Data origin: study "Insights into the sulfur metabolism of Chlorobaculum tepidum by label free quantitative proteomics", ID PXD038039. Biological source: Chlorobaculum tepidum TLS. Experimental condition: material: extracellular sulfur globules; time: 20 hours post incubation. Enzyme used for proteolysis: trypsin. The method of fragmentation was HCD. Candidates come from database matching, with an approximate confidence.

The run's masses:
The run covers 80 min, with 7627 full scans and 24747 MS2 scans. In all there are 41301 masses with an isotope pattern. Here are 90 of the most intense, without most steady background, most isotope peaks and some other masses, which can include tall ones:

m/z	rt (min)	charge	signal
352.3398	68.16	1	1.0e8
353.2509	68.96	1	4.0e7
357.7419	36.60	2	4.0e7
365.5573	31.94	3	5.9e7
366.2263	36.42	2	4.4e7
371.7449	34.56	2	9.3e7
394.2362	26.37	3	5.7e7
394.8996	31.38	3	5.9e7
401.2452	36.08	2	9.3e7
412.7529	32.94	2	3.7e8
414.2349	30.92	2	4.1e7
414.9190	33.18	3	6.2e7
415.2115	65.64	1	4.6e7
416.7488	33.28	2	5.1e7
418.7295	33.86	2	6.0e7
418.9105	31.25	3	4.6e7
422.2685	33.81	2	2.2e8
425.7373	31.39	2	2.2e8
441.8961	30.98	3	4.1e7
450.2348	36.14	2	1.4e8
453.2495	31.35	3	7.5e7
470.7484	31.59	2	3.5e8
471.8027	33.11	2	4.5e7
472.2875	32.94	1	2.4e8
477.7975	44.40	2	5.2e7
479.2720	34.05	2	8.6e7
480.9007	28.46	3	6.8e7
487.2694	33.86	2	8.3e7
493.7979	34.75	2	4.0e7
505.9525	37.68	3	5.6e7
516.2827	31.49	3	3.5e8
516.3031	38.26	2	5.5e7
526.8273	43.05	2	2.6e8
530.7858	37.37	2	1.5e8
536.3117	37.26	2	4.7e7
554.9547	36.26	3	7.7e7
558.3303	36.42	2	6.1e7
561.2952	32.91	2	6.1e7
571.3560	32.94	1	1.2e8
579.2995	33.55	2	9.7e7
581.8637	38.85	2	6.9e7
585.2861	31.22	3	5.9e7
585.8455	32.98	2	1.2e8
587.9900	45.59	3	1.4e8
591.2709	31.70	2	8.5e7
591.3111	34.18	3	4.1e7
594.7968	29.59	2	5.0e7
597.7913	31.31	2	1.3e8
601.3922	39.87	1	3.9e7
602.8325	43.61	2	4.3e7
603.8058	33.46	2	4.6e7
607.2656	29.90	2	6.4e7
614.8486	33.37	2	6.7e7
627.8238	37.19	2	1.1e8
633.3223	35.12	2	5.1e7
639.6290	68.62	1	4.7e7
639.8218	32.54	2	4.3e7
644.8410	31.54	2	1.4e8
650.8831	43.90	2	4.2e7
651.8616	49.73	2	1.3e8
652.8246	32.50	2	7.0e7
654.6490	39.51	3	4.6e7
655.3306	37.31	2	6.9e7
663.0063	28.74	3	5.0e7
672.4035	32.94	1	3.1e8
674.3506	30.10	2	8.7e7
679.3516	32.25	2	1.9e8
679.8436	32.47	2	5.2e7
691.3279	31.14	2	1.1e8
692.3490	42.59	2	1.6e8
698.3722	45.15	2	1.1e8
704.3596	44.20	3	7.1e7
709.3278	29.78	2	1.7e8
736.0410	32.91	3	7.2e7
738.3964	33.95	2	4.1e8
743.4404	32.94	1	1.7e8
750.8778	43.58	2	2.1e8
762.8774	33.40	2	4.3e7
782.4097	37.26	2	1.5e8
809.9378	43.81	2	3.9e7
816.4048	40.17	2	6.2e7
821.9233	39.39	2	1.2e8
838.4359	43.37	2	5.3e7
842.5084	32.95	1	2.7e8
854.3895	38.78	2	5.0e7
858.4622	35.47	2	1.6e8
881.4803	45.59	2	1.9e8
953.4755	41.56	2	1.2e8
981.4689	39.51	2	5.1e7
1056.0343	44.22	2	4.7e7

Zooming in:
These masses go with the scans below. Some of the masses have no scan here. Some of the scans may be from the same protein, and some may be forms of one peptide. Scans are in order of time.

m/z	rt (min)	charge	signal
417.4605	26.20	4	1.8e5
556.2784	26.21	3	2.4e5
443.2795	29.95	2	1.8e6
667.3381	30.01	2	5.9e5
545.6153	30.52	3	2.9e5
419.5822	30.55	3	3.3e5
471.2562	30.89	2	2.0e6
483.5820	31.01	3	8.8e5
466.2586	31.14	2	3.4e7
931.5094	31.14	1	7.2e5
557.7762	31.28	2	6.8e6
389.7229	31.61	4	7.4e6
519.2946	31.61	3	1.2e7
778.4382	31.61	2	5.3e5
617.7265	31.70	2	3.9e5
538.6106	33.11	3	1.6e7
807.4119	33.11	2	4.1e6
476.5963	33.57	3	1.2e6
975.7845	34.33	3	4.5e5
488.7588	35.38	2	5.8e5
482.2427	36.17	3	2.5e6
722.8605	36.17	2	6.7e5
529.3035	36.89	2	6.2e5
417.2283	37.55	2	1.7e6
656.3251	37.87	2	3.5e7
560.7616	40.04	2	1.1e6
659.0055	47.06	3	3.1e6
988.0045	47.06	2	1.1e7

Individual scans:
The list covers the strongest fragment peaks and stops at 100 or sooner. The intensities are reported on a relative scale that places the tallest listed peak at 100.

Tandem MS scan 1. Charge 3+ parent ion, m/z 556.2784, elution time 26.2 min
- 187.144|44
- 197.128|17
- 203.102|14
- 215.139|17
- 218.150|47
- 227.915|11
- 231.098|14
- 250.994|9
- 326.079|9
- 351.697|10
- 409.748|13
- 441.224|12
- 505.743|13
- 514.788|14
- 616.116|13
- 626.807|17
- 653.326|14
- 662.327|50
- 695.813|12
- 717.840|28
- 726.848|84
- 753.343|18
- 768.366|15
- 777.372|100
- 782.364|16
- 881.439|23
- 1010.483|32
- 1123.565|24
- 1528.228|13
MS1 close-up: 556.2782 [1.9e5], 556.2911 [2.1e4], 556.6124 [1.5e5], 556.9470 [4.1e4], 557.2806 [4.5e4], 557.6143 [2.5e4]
Proposed sequence: LTEAEIEKM[+31.9898]KEDAK
Match probability: 0.85
What each peak is:
777.37: y13(2+)
726.85: y12(2+)
662.33: y11(2+)
218.15: y2
187.14: a2
1010.48: y8
717.84: y12-18(2+)
1123.57: y9
881.44: y7
753.34: y6
197.13: b2-18
626.81: y10(2+)
215.14: b2
231.10: TE internal
653.33: y11-18(2+)
203.10: TE-28 internal
505.74: y8(2+)
441.22: y7(2+)

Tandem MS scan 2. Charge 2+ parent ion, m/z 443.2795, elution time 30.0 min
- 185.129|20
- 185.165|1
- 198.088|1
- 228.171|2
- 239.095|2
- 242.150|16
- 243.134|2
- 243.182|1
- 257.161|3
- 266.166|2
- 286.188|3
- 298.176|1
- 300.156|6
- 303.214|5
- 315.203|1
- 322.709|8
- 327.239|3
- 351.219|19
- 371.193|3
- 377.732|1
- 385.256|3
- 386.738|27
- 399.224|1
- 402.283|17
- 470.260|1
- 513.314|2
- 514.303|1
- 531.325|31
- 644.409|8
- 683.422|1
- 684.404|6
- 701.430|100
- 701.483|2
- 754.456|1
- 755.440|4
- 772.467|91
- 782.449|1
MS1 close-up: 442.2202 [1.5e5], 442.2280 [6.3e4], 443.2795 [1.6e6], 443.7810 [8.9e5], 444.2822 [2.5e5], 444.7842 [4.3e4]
Proposed sequence: IAGLEVKR
Match probability: 0.99
What each peak is:
701.43: y6
772.47: y7
531.33: y4
386.74: y7(2+)
185.13: b2
351.22: y6(2+)
402.28: y3
242.15: b3
644.41: y5
322.71: y5(2+)
684.40: y6-17
300.16: GLE internal
303.21: y2
755.44: y7-17
286.19: y2-17
385.26: y3-17
257.16: y4-18(2+)
371.19: AGLE internal
513.31: y4-18
243.13: LE internal
228.17: VK internal
266.17: y4(2+)
683.42: y6-18
754.46: y7-18
514.30: y4-17
377.73: y7-18(2+)
399.22: GLEV internal

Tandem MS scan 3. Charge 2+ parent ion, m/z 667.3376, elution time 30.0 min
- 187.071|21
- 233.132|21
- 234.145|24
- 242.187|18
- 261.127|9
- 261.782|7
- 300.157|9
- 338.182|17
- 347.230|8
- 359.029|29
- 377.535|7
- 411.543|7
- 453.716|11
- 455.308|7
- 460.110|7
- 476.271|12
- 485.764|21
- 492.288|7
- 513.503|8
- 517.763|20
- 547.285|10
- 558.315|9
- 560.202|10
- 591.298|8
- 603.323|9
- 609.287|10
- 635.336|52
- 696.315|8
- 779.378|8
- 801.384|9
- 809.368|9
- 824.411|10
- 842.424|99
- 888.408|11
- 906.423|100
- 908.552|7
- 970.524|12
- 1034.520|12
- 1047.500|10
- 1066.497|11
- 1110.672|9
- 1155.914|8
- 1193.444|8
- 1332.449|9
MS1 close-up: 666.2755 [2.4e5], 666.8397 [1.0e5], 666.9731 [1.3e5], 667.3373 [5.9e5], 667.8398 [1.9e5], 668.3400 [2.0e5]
Proposed sequence: DAIKPAM[+15.9949]DELSK
Match probability: 0.98
What each peak is:
906.42: y8
842.42: y8-64
635.34: p-64(2+)
234.15: y2
187.07: b2
485.76: y9-64(2+)
517.76: y9(2+)
1034.52: y9
970.52: y9-64
476.27: y4
888.41: y8-18
453.72: y8(2+)
560.20: PAM[+15.9949]DE internal
809.37: y7
300.16: b3
347.23: y3
591.30: y5

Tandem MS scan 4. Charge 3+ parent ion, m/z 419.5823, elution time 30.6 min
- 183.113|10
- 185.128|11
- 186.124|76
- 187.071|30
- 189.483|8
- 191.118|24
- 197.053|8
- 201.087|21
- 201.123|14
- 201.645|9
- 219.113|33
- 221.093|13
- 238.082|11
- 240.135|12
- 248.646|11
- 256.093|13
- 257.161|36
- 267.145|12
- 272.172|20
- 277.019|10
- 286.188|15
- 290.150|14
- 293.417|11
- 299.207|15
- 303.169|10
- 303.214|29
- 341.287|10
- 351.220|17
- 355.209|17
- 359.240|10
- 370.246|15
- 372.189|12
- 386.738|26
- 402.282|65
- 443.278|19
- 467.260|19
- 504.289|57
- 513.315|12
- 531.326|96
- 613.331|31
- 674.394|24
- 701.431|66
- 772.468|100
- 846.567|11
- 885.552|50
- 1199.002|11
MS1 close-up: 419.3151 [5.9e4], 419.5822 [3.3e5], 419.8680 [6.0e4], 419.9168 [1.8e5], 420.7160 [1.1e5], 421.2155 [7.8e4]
Compared with scan 2, this peptide measures about 371.18 Da heavier. Shared peaks include scan 2's y2, y3, y4, y6, y6(2+), y7 and y7(2+). Moved by the same mass: scan 2's b3 to 613.33 (b7 here).
Proposed sequence: DAGKIAGLEVKR
Match probability: 0.99
What each peak is:
772.47: y7
531.33: y4
186.12: GK internal
701.43: y6
402.28: y3
885.55: y8
257.16: y4-18(2+)
613.33: b7
187.07: b2
303.21: y2
386.74: y7(2+)
467.26: b5-18
443.28: y8(2+)
351.22: y6(2+)
299.21: GKI internal
286.19: y2-17
370.25: AGKI internal
372.19: b4
513.32: y4-18
185.13: IA internal
201.65: y3(2+)

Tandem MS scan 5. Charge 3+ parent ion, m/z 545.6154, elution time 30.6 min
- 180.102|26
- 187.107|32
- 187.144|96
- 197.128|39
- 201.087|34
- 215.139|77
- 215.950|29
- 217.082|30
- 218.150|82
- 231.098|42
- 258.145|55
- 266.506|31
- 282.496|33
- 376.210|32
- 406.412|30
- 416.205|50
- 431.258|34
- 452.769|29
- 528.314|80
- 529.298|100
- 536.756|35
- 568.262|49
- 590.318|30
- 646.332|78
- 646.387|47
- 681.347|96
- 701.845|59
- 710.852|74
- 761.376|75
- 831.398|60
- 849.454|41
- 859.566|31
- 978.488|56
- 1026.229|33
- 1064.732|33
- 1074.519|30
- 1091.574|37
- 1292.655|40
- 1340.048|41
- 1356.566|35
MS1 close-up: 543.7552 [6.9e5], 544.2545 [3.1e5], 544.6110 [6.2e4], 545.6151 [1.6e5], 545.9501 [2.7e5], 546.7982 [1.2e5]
Relative to scan 1, this peptide measures about 31.99 Da lighter. Recurring here: scan 1's b2 and y2. Shifted by that mass, divided by the ion's charge: that scan's y7 to 849.45, y8 to 978.49, y9 to 1091.57, y11(2+) to 646.33, y12(2+) to 710.85.
Proposed sequence: LTEAEIEKMKEDAK
Match probability: 0.99
What each peak is:
187.14: a2
218.15: y2
646.33: y11(2+)
215.14: b2
761.38: y13(2+)
710.85: y12(2+)
701.85: y12-18(2+)
978.49: y8
849.45: y7
197.13: b2-18
1091.57: y9
590.32: y5

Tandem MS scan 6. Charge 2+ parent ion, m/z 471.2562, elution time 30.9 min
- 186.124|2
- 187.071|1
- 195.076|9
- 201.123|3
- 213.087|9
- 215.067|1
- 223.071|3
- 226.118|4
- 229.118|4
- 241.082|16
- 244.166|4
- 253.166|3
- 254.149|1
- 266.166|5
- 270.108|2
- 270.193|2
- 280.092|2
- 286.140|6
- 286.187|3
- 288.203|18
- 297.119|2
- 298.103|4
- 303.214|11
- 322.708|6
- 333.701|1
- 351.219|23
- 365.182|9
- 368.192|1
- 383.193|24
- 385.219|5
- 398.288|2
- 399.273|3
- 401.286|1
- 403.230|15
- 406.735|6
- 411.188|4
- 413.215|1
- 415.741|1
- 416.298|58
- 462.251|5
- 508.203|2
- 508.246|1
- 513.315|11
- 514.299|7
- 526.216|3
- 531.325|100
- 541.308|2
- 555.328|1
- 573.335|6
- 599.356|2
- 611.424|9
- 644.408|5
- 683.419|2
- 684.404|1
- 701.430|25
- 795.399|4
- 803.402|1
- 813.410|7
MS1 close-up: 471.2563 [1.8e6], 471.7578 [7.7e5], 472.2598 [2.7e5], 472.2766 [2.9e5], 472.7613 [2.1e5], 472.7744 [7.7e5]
Proposed sequence: [-17.0265]-QEGIDLRK
Match probability: 0.99
What each peak is:
531.33: y4
416.30: y3
701.43: y6
383.19: a4
351.22: y6(2+)
241.08: b2
303.21: y2
513.32: y4-18
213.09: a2
514.30: y4-17
406.74: y7-18(2+)
322.71: y5(2+)
286.14: GID internal
462.25: p-18(2+)
644.41: y5
385.22: DLR internal
266.17: y4(2+)
795.40: b7
411.19: b4
298.10: b3
229.12: ID internal
223.07: b2-18
286.19: y2-17
201.12: ID-28 internal
526.22: b5
399.27: y3-17
270.19: LR internal
398.29: y3-18
683.42: y6-18
270.11: a3
508.20: b5-18
280.09: b3-18
415.74: y7(2+)
187.07: EG internal
684.40: y6-17

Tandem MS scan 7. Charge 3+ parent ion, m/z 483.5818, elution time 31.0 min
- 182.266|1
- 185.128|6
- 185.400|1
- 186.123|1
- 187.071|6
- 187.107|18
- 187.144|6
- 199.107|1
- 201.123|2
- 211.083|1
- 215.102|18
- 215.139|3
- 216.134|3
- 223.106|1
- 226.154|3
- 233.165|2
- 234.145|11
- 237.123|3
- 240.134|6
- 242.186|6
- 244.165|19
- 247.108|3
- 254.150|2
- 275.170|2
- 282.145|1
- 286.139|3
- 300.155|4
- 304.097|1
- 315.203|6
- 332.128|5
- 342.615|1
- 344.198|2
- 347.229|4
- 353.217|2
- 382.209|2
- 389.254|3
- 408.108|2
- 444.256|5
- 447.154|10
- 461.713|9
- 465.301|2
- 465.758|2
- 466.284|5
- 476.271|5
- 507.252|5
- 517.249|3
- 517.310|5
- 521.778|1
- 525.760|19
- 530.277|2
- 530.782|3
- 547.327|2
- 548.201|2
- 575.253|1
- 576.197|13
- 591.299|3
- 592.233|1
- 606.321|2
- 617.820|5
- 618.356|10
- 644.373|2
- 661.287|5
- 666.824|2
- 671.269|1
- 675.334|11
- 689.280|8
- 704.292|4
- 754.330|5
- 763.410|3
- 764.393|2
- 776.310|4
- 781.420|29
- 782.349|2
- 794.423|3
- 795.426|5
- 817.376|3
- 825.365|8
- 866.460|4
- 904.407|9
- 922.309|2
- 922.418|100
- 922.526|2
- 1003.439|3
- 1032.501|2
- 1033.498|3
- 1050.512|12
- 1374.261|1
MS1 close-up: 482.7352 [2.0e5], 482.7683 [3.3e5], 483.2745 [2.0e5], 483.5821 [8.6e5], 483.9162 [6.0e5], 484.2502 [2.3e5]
Compared with scan 3, the neutral mass is about 115.06 Da heavier. Shared peaks include scan 3's y2, y3, y4 and y5.
Proposed sequence: VDAIKPAM[+31.9898]DELSK
Match probability: 0.90
What each peak is:
922.42: y8
525.76: y9(2+)
215.10: b2
187.11: a2
576.20: PAM[+31.9898]DE internal
1050.51: y9
675.33: y12(2+)
234.15: y2
447.15: PAM[+31.9898]D internal
904.41: y8-18
461.71: y8(2+)
689.28: PAM[+31.9898]DEL internal
825.37: y7
185.13: AI internal
242.19: IK internal
187.07: DA internal
332.13: PAM[+31.9898] internal
476.27: y4
754.33: y6
617.82: y11(2+)
300.16: DAI internal
347.23: y3
517.25: y9-17(2+)
591.30: y5
216.13: y2-18
226.15: KP internal
286.14: b3
1033.50: y9-18 M+1
201.12: LS internal
408.11: M[+31.9898]DE internal
1032.50: y9-18
666.82: y12-17(2+)

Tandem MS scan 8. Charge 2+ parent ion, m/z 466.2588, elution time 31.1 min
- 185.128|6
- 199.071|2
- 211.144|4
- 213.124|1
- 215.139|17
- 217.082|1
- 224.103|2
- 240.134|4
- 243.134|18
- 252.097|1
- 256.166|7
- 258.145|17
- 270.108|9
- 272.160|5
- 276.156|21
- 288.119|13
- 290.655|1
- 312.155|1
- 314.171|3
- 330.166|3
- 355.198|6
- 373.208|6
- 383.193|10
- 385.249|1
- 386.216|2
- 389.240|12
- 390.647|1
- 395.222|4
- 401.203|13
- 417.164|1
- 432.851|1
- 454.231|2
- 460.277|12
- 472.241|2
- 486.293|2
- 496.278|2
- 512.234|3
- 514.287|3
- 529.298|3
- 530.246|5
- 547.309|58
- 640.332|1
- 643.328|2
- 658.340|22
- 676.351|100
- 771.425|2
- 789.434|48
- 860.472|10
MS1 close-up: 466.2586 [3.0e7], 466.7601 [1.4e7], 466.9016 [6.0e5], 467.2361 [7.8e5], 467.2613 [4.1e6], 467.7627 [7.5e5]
Proposed sequence: AAIESALEK
Match probability: 0.99
What each peak is:
676.35: y6
547.31: y5
789.43: y7
658.34: y6-18
276.16: y2
243.13: IE internal
215.14: IE-28 internal
258.15: y2-18
401.20: AIES internal
288.12: ESA internal
389.24: y3
460.28: y4
860.47: y8
270.11: ESA-18 internal
256.17: b3
185.13: AI internal
272.16: SAL internal
395.22: y7(2+)
330.17: y6-17(2+)
314.17: AIE internal
529.30: y5-18
771.43: y7-18
472.24: b5
454.23: b5-18
386.22: y7-18(2+)
199.07: ES-18 internal
217.08: ES internal

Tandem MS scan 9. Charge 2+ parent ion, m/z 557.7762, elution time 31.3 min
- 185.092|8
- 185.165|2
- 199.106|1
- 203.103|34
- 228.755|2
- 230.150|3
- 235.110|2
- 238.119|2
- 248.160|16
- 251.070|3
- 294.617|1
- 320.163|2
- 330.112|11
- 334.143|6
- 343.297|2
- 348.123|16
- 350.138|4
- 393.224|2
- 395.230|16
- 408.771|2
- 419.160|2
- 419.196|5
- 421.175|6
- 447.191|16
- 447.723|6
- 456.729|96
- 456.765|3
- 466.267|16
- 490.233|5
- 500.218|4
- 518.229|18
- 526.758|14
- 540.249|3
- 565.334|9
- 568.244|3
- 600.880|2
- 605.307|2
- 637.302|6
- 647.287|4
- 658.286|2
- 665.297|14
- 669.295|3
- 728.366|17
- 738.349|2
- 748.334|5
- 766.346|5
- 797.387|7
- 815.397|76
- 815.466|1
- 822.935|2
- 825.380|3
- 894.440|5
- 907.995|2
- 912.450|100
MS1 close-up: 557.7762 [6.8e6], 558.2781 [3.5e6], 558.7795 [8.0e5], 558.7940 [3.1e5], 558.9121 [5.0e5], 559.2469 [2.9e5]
Proposed sequence: TTPSM[+31.9898]VAFTK
Match probability: 0.85
What each peak is:
912.45: y8
456.73: y8(2+)
815.40: y7
203.10: b2
518.23: PSM[+31.9898]VA internal
728.37: y6
348.12: PSM[+31.9898] internal
395.23: y3
447.19: PSM[+31.9898]V internal
248.16: y2
466.27: y4
665.30: PSM[+31.9898]VAF internal
330.11: PSM[+31.9898]-18 internal
565.33: y5
185.09: b2-18
797.39: y7-18
421.18: SM[+31.9898]VA internal
334.14: M[+31.9898]VA internal
447.72: y8-18(2+)
894.44: y8-18
350.14: SM[+31.9898]V internal
251.07: SM[+31.9898] internal
230.15: y2-18
320.16: AFT internal
199.11: TP internal

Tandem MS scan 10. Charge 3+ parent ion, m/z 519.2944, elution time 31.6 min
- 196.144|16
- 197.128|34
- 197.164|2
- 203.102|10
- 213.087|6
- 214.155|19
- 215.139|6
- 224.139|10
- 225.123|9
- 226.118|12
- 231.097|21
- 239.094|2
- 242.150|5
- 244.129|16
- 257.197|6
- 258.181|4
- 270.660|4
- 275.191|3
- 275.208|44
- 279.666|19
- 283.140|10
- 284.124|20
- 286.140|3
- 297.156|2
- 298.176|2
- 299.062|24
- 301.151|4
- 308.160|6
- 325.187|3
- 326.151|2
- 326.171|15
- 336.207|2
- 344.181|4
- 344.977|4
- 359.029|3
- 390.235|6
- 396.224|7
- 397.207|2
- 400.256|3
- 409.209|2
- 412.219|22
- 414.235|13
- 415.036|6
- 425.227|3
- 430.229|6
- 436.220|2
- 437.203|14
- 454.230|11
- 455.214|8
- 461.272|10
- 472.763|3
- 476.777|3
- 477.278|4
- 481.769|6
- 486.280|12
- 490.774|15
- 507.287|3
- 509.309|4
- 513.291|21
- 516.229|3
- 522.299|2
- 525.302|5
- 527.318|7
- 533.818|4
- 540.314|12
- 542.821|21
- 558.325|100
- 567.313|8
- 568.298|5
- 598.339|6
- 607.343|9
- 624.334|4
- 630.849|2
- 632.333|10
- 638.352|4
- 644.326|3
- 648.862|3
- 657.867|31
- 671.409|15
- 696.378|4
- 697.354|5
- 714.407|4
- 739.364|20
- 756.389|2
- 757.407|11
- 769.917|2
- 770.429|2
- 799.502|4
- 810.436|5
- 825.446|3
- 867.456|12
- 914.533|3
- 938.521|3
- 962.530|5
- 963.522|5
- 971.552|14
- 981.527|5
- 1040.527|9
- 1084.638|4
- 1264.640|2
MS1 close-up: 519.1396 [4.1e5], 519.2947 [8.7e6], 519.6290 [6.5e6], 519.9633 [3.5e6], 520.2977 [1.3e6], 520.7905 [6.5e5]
Proposed sequence: QLTELGDKLPADKK
Match probability: 0.99
What each peak is:
558.33: y5
275.21: y2
197.13: LT-18 internal
657.87: y12(2+)
412.22: PADK internal
513.29: p-18(3+)
542.82: y10(2+)
231.10: TE internal
284.12: PAD internal
739.36: b7-18
279.67: y5(2+)
214.16: a2
244.13: DK internal
671.41: y6
326.17: b3-17
490.77: b9-18(2+)
971.55: y9
414.24: LGDK internal
867.46: b8-18
540.31: y5-18
486.28: y9(2+)
454.23: b4-18
224.14: b2-18
461.27: y4
203.10: TE-28 internal
632.33: b12-18(2+)
607.34: y11(2+)
225.12: b2-17
455.21: b4-17
567.31: b5-18
390.24: y3
213.09: TE-18 internal
598.34: y11-18(2+)
215.14: LT internal
257.20: y2-18
242.15: b2
568.30: b5-17
981.53: b9-17
799.50: y7
1084.64: y10
696.38: b13-18(2+)
624.33: b6-18
270.66: y5-18(2+)
301.15: GDK internal
714.41: y13(2+)
477.28: y9-18(2+)
344.18: LTE internal
533.82: y10-18(2+)
258.18: y2-17
914.53: y8
400.26: y7(2+)
648.86: y12-18(2+)
325.19: b3-18
286.14: LGD internal
1264.64: b12-17
397.21: LPAD internal
336.21: y6(2+)

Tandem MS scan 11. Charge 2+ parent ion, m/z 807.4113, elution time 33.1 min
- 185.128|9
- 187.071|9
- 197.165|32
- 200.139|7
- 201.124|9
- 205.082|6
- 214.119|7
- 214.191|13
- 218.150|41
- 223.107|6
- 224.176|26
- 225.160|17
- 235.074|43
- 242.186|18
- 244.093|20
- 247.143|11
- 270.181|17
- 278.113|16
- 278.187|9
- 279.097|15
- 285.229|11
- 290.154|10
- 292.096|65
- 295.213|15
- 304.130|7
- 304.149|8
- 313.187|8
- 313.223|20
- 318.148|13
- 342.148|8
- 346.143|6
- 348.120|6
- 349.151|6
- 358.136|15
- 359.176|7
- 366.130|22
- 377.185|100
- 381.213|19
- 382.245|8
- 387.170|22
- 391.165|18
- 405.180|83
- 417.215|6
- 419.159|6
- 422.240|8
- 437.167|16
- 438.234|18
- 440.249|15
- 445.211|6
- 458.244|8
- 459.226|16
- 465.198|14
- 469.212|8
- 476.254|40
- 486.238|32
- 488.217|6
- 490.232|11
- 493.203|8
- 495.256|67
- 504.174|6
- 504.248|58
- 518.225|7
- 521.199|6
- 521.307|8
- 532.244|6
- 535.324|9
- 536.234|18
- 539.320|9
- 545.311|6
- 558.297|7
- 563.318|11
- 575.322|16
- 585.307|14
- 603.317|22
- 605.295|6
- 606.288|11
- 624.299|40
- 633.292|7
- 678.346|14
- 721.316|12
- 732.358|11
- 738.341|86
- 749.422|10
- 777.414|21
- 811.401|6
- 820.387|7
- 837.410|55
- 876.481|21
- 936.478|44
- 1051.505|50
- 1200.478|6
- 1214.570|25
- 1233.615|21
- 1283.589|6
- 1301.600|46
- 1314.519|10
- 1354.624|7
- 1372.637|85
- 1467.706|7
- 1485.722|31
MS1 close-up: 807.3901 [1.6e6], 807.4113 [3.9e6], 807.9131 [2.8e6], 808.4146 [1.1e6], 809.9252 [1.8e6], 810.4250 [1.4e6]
Proposed sequence: KLASYDVVNEGGYAK
Match probability: 0.99
What each peak is:
738.34: y7
1372.64: y13
495.26: y5
837.41: y8
1051.51: y10
1301.60: y12
936.48: y9
218.15: y2
624.30: y6
1485.72: y14
224.18: b2-18
1214.57: y11
366.13: SYD internal
1233.62: b12
777.41: b7
876.48: b8
313.22: b3
244.09: NE internal
381.21: y3
438.23: y4
242.19: b2
225.16: b2-17
437.17: ASYD internal
278.11: GGY internal
295.21: b3-18
358.14: NEGG internal
279.10: YD internal
678.35: b6
465.20: SYDV internal
214.19: a2
721.32: y7-17
563.32: b5
285.23: a3
606.29: y6-18
749.42: a7
185.13: LA internal
535.32: a5
201.12: y2-17
187.07: EG internal
313.19: VVN internal
382.25: b4-18
200.14: y2-18
1467.71: b14
214.12: VN internal
1354.62: y13-18
820.39: y8-17
545.31: b5-18
1283.59: y12-18
349.15: GGYA internal
348.12: SYD-18 internal

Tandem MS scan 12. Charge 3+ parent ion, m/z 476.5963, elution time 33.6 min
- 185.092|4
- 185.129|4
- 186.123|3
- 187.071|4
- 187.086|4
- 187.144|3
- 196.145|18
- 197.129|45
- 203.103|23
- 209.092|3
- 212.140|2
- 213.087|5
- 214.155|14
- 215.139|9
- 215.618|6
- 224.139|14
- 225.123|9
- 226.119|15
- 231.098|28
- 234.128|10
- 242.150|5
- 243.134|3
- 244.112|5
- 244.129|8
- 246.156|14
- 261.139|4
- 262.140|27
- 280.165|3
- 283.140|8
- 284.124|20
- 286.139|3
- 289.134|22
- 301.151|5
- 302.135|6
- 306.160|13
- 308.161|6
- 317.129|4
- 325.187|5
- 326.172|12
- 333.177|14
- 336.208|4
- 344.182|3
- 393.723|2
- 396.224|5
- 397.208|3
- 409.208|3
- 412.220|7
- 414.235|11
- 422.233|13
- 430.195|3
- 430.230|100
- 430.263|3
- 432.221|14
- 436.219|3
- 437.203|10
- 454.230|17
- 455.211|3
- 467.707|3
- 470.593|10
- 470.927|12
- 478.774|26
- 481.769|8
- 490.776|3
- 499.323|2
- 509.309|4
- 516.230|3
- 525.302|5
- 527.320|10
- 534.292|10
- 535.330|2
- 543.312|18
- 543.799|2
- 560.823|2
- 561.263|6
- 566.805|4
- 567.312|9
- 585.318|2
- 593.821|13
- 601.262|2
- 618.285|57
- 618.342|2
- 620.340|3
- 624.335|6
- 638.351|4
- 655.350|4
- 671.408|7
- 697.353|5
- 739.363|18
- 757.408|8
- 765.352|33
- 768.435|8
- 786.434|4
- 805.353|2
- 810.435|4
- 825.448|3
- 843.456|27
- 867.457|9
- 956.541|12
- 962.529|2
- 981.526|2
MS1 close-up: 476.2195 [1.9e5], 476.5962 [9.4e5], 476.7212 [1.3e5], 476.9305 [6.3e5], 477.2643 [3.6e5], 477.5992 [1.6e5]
Against scan 10, the neutral mass is about 128.09 Da lighter. Shared peaks include scan 10's b2. Shifted by that mass, divided by the ion's charge: scan 10's y3 to 262.14 (y2 here), y4 to 333.18 (y3 here), y5 to 430.23 (y4 here), y5(2+) to 215.62 (y4(2+) here), y6 to 543.31 (y5 here).
Proposed sequence: QLTELGDKLPADK
Match probability: 0.99
What each peak is:
430.23: y4
197.13: LT-18 internal
231.10: TE internal
262.14: y2
843.46: y8
478.77: y9(2+)
203.10: TE-28 internal
284.12: PAD internal
543.31: y5
739.36: b7-18
454.23: b4-18
214.16: a2
333.18: y3
224.14: b2-18
593.82: y11(2+)
422.23: y8(2+)
956.54: y9
326.17: b3-17
470.93: p-18(3+) M+1
414.24: LGDK internal
534.29: y10-18(2+)
470.59: p-18(3+)
215.14: LT internal
567.31: b5-18
867.46: b8-18
225.12: b2-17
244.13: y2-18
671.41: y6
412.22: y4-18
624.34: b6-18
215.62: y4(2+)
301.15: GDK internal
242.15: b2
213.09: TE-18 internal
325.19: b3-18
525.30: y5-18
187.07: AD internal
786.43: y7
336.21: y6(2+)
825.45: y8-18
490.78: b9-18(2+)
286.14: LGD internal
187.14: LT-28 internal
455.21: b4-17
397.21: LPAD internal
344.18: LTE internal
243.13: EL internal
393.72: y7(2+)
981.53: b9-17

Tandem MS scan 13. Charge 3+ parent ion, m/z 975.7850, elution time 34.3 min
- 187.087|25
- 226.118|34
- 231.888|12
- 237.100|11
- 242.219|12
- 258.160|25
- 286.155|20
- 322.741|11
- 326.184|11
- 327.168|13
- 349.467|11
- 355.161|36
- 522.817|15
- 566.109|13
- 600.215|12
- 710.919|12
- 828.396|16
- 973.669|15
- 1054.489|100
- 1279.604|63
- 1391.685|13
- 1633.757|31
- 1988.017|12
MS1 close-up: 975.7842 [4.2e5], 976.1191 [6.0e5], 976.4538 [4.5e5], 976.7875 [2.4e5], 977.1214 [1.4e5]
Proposed sequence: VWSDAASNLYGQPGAEPQPETNGHAGGSK
Match probability: 0.60
What each peak is:
1054.49: y11
1279.60: y13
355.16: EPQ internal
226.12: QP internal
1633.76: y17
258.16: a2
286.16: b2
828.40: y9

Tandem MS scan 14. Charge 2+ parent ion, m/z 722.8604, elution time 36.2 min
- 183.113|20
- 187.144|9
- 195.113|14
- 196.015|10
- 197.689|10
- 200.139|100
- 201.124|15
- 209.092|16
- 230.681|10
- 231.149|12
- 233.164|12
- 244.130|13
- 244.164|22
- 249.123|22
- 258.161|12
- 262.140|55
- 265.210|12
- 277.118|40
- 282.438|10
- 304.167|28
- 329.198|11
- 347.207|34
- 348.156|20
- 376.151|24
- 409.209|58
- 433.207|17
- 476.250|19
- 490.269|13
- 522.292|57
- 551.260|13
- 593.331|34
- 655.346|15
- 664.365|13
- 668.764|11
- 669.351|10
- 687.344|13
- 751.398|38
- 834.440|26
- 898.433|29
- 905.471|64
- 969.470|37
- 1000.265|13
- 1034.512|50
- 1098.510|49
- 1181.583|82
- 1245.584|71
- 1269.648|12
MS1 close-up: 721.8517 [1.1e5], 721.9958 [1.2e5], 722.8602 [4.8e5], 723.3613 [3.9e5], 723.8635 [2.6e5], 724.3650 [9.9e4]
Proposed sequence: AKFEAM[+15.9949]SAALFDK
Match probability: 0.99
What each peak is:
200.14: b2
1181.58: y11-64
1245.58: y11
905.47: y9-64
409.21: y3
522.29: y4
262.14: y2
1034.51: y10-64
1098.51: y10
277.12: FE internal
751.40: y7
969.47: y9
347.21: b3
593.33: y5
898.43: y8
834.44: y8-64
249.12: FE-28 internal
348.16: FEA internal
183.11: b2-17
476.25: b4
655.35: y12-64(2+)
687.34: y12(2+)
244.13: y2-18
664.37: y6
329.20: b3-18

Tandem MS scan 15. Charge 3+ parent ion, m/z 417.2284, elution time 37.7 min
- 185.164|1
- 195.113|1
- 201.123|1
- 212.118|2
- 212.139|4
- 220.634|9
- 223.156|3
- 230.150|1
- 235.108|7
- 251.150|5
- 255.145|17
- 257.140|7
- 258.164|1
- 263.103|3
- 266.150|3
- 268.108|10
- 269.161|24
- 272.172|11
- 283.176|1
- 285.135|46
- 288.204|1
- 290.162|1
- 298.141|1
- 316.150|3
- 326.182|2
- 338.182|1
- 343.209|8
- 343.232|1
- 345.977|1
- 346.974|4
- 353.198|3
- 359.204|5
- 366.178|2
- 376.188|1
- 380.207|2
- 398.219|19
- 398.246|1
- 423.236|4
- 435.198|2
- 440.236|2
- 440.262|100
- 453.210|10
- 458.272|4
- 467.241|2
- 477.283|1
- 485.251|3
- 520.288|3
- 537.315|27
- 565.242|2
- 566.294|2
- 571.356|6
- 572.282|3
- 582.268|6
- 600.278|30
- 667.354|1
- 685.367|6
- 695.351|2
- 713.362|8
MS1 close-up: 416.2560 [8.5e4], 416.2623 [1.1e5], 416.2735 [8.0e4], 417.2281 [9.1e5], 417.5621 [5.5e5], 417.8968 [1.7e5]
Proposed sequence: FHLSDIPPAPR
Match probability: 0.99
What each peak is:
440.26: y4
285.14: b2
600.28: b5
537.32: y5
269.16: y5(2+)
398.22: b3
255.15: y2-17
272.17: y2
453.21: HLSD internal
220.63: y4(2+)
713.36: b6
343.21: y3
257.14: a2
685.37: a6
582.27: b5-18
251.15: HL internal
423.24: y4-17
520.29: y5-17
266.15: PPA internal
316.15: LSD internal
223.16: HL-28 internal
572.28: a5
485.25: b4
212.12: y4-17(2+)
326.18: y3-17
695.35: b6-18
380.21: b3-18
467.24: b4-18
195.11: PP internal
298.14: LSD-18 internal
338.18: HLS internal
201.12: LS internal
Probably mixed in: DFLVPSR [z=2] - b2 263.10, y3 359.20, b3 376.19, y4 458.27, y5 571.36

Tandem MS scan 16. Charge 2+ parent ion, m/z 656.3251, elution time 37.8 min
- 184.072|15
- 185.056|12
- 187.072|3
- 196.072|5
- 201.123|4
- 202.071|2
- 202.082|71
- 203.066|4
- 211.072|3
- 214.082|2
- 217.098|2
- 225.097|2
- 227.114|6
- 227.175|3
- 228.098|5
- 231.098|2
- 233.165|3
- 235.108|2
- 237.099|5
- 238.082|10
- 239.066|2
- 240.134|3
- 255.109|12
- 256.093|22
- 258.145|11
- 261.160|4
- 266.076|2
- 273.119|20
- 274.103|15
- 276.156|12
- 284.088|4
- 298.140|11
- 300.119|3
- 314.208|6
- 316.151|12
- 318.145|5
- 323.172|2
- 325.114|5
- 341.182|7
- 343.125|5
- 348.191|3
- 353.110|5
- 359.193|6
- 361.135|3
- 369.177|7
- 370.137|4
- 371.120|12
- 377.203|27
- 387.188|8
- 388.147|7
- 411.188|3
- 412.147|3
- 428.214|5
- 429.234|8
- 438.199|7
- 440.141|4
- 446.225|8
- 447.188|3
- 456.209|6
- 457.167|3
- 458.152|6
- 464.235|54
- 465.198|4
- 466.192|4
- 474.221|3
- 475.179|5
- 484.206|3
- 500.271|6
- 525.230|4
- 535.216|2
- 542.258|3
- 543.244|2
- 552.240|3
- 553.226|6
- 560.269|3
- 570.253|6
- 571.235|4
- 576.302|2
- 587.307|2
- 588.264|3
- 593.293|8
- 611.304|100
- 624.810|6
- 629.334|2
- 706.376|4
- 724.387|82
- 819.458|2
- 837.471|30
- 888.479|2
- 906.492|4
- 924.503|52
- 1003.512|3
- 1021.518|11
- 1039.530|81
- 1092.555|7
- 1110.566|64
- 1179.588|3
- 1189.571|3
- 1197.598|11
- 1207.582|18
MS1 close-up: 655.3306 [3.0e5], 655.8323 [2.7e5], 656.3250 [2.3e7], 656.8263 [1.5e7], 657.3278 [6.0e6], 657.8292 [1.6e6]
Proposed sequence: NSADSLIFSTEK
Match probability: 0.99
What each peak is:
611.30: y5
724.39: y6
1039.53: y9
202.08: b2
1110.57: y10
464.24: y4
924.50: y8
837.47: y7
377.20: y3
256.09: b3-17
273.12: b3
184.07: b2-18
274.10: SAD internal
185.06: b2-17
255.11: b3-18
316.15: DSL internal
371.12: b4-17
276.16: y2
298.14: DSL-18 internal
1197.60: y11
258.15: y2-18
1021.52: y9-18
446.23: y4-18
387.19: ADSL internal
429.23: DSLI internal
593.29: y5-18
1092.56: y10-18
388.15: b4
458.15: b5-17
570.25: b6-18
314.21: SLI internal
359.19: y3-18
475.18: b5
571.24: b6-17
906.49: y8-18
203.07: DS internal
370.14: b4-18
465.20: FSTE internal
261.16: IF internal
706.38: y6-18
201.12: SL internal
1179.59: y11-18
560.27: a6
457.17: b5-18
227.18: LI internal
361.14: SADS internal
233.17: IF-28 internal
588.26: b6
348.19: IFS internal
187.07: AD internal
819.46: y7-18
235.11: FS internal
231.10: TE internal
217.10: FS-18 internal

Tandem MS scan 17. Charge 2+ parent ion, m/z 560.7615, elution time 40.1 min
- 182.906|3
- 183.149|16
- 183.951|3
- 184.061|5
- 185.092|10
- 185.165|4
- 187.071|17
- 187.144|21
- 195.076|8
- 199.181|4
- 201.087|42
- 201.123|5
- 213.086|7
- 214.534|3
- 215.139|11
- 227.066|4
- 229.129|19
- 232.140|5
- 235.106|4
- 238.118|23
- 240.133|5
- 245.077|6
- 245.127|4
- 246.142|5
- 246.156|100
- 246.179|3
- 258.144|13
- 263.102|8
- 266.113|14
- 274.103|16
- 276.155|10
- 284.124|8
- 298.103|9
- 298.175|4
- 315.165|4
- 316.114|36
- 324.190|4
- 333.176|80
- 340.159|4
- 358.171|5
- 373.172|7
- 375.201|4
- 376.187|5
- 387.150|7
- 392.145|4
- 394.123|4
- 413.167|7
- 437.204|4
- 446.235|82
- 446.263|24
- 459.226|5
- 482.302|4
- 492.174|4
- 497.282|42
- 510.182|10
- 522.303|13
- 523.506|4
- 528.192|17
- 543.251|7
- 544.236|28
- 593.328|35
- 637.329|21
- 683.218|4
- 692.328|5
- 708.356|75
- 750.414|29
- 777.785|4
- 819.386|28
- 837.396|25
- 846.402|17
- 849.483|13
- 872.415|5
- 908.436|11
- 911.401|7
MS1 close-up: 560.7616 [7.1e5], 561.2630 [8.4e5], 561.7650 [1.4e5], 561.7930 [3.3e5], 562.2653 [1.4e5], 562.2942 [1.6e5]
Proposed sequence: [-17.0265]-QTAEDFLGEK
Match probability: 0.99
What each peak is:
333.18: y3
708.36: y6
316.11: AED internal
593.33: y5
819.39: y7-18
837.40: y7
446.26: y4
528.19: b5
266.11: b3-18
258.14: y2-18
908.44: y8
276.16: y2
510.18: b5-18
185.09: a2
298.10: AED-18 internal
195.08: b2-18
284.12: b3
413.17: b4
213.09: b2
376.19: DFL internal
315.17: y3-18
392.15: EDF internal

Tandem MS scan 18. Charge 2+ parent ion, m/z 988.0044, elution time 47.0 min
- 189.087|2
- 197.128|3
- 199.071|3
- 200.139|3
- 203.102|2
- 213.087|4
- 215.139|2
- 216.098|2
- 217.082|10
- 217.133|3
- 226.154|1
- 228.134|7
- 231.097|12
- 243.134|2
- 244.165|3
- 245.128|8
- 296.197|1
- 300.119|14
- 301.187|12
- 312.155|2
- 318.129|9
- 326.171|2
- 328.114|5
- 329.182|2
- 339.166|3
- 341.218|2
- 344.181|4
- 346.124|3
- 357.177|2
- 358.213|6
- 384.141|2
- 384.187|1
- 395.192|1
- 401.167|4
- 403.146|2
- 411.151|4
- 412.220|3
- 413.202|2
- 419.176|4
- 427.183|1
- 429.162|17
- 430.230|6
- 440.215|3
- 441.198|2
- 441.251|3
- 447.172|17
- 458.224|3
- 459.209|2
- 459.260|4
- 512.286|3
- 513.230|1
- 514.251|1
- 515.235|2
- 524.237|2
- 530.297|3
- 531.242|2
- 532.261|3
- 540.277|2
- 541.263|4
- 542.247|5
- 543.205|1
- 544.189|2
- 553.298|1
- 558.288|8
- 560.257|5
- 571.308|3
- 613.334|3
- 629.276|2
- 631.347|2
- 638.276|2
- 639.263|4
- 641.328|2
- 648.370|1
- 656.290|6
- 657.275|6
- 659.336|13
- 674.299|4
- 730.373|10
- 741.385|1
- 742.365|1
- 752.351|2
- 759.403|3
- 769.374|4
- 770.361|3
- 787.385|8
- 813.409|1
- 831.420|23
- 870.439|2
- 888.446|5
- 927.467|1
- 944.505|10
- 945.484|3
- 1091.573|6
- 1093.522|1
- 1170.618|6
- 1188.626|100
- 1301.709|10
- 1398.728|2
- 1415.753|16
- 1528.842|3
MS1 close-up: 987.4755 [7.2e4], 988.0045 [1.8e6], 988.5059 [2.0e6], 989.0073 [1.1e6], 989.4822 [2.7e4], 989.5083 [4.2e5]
Proposed sequence: TDTEINLPFITATQEGPK
Match probability: 0.99
What each peak is:
1188.63: y11
831.42: y8
447.17: b4
429.16: b4-18
1415.75: y13
300.12: b3-18
659.34: y6
301.19: y3
231.10: TE internal
217.08: b2
1301.71: y12
944.51: y9
730.37: y7
318.13: b3
787.39: b7
245.13: PF internal
558.29: y5
228.13: IN internal
1091.57: y10
1170.62: y11-18
358.21: LPF internal
657.28: b6-17
430.23: y4
656.29: b6-18
560.26: b5
542.25: b5-18
328.11: DTE-18 internal
674.30: b6
213.09: TE-18 internal
541.26: y5-17
419.18: a4
459.26: PFIT internal
344.18: TEI internal
769.37: b7-18
244.17: y2
532.26: a5
217.13: PF-28 internal
197.13: IT-18 internal
770.36: b7-17
1528.84: y14
346.12: DTE internal
200.14: IN-28 internal
199.07: b2-18
412.22: y4-18
458.22: TEIN internal
339.17: EIN-18 internal
530.30: PFITA internal
189.09: a2
341.22: INL internal
203.10: TE-28 internal
1398.73: y13-17
540.28: y5-18
641.33: y6-18
326.17: TEI-18 internal
631.35: PFITAT internal
215.14: IT internal
357.18: EIN internal
413.20: y4-17
459.21: DTEI internal
243.13: EI internal
226.15: y2-18
813.41: y8-18

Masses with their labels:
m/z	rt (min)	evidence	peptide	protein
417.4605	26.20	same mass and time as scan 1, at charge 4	LTEAEIEKM[+31.9898]KEDAK	dnaK
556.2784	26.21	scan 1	LTEAEIEKM[+31.9898]KEDAK	dnaK
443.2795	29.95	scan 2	IAGLEVKR	dnaK
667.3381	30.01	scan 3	DAIKPAM[+15.9949]DELSK	dnaK
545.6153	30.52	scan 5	LTEAEIEKMKEDAK	dnaK
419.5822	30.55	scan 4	DAGKIAGLEVKR	dnaK
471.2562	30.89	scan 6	[-17.0265]-QEGIDLRK	dnaK
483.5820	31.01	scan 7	VDAIKPAM[+31.9898]DELSK	dnaK
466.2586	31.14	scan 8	AAIESALEK	dnaK
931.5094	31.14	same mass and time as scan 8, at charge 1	AAIESALEK	dnaK
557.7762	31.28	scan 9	TTPSM[+31.9898]VAFTK	dnaK
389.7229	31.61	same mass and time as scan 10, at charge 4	QLTELGDKLPADKK	dnaK
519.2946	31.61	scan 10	QLTELGDKLPADKK	dnaK
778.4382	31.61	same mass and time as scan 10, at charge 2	QLTELGDKLPADKK	dnaK
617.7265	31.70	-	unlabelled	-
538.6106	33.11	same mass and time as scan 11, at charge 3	KLASYDVVNEGGYAK	dnaK
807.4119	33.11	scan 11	KLASYDVVNEGGYAK	dnaK
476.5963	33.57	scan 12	QLTELGDKLPADK	dnaK
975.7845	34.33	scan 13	VWSDAASNLYGQPGAEPQPETNGHAGGSK (uncertain)	dnaK, if the peptide is right
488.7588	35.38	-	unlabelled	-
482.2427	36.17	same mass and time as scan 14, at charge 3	AKFEAM[+15.9949]SAALFDK	dnaK
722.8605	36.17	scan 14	AKFEAM[+15.9949]SAALFDK	dnaK
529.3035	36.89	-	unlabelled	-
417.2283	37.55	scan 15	FHLSDIPPAPR	dnaK
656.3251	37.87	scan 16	NSADSLIFSTEK	dnaK
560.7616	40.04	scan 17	[-17.0265]-QTAEDFLGEK	dnaK
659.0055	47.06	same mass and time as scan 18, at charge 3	TDTEINLPFITATQEGPK	dnaK
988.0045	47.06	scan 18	TDTEINLPFITATQEGPK	dnaK

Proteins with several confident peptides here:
- Scans 1, 2, 3, 4, 5, 6, 7, 8, 9, 10, 11, 12, 14, 15, 16, 17 and 18: 16 peptides of Chaperone protein DnaK (dnaK, Q8KEP3). These scans cover residues 35-44, 85-99, 122-131, 153-164, 240-247, 270-287, 296-308, 450-460, 500-513, 530-564 and 574-586 of its 633 residues. Scan 13 may belong here too.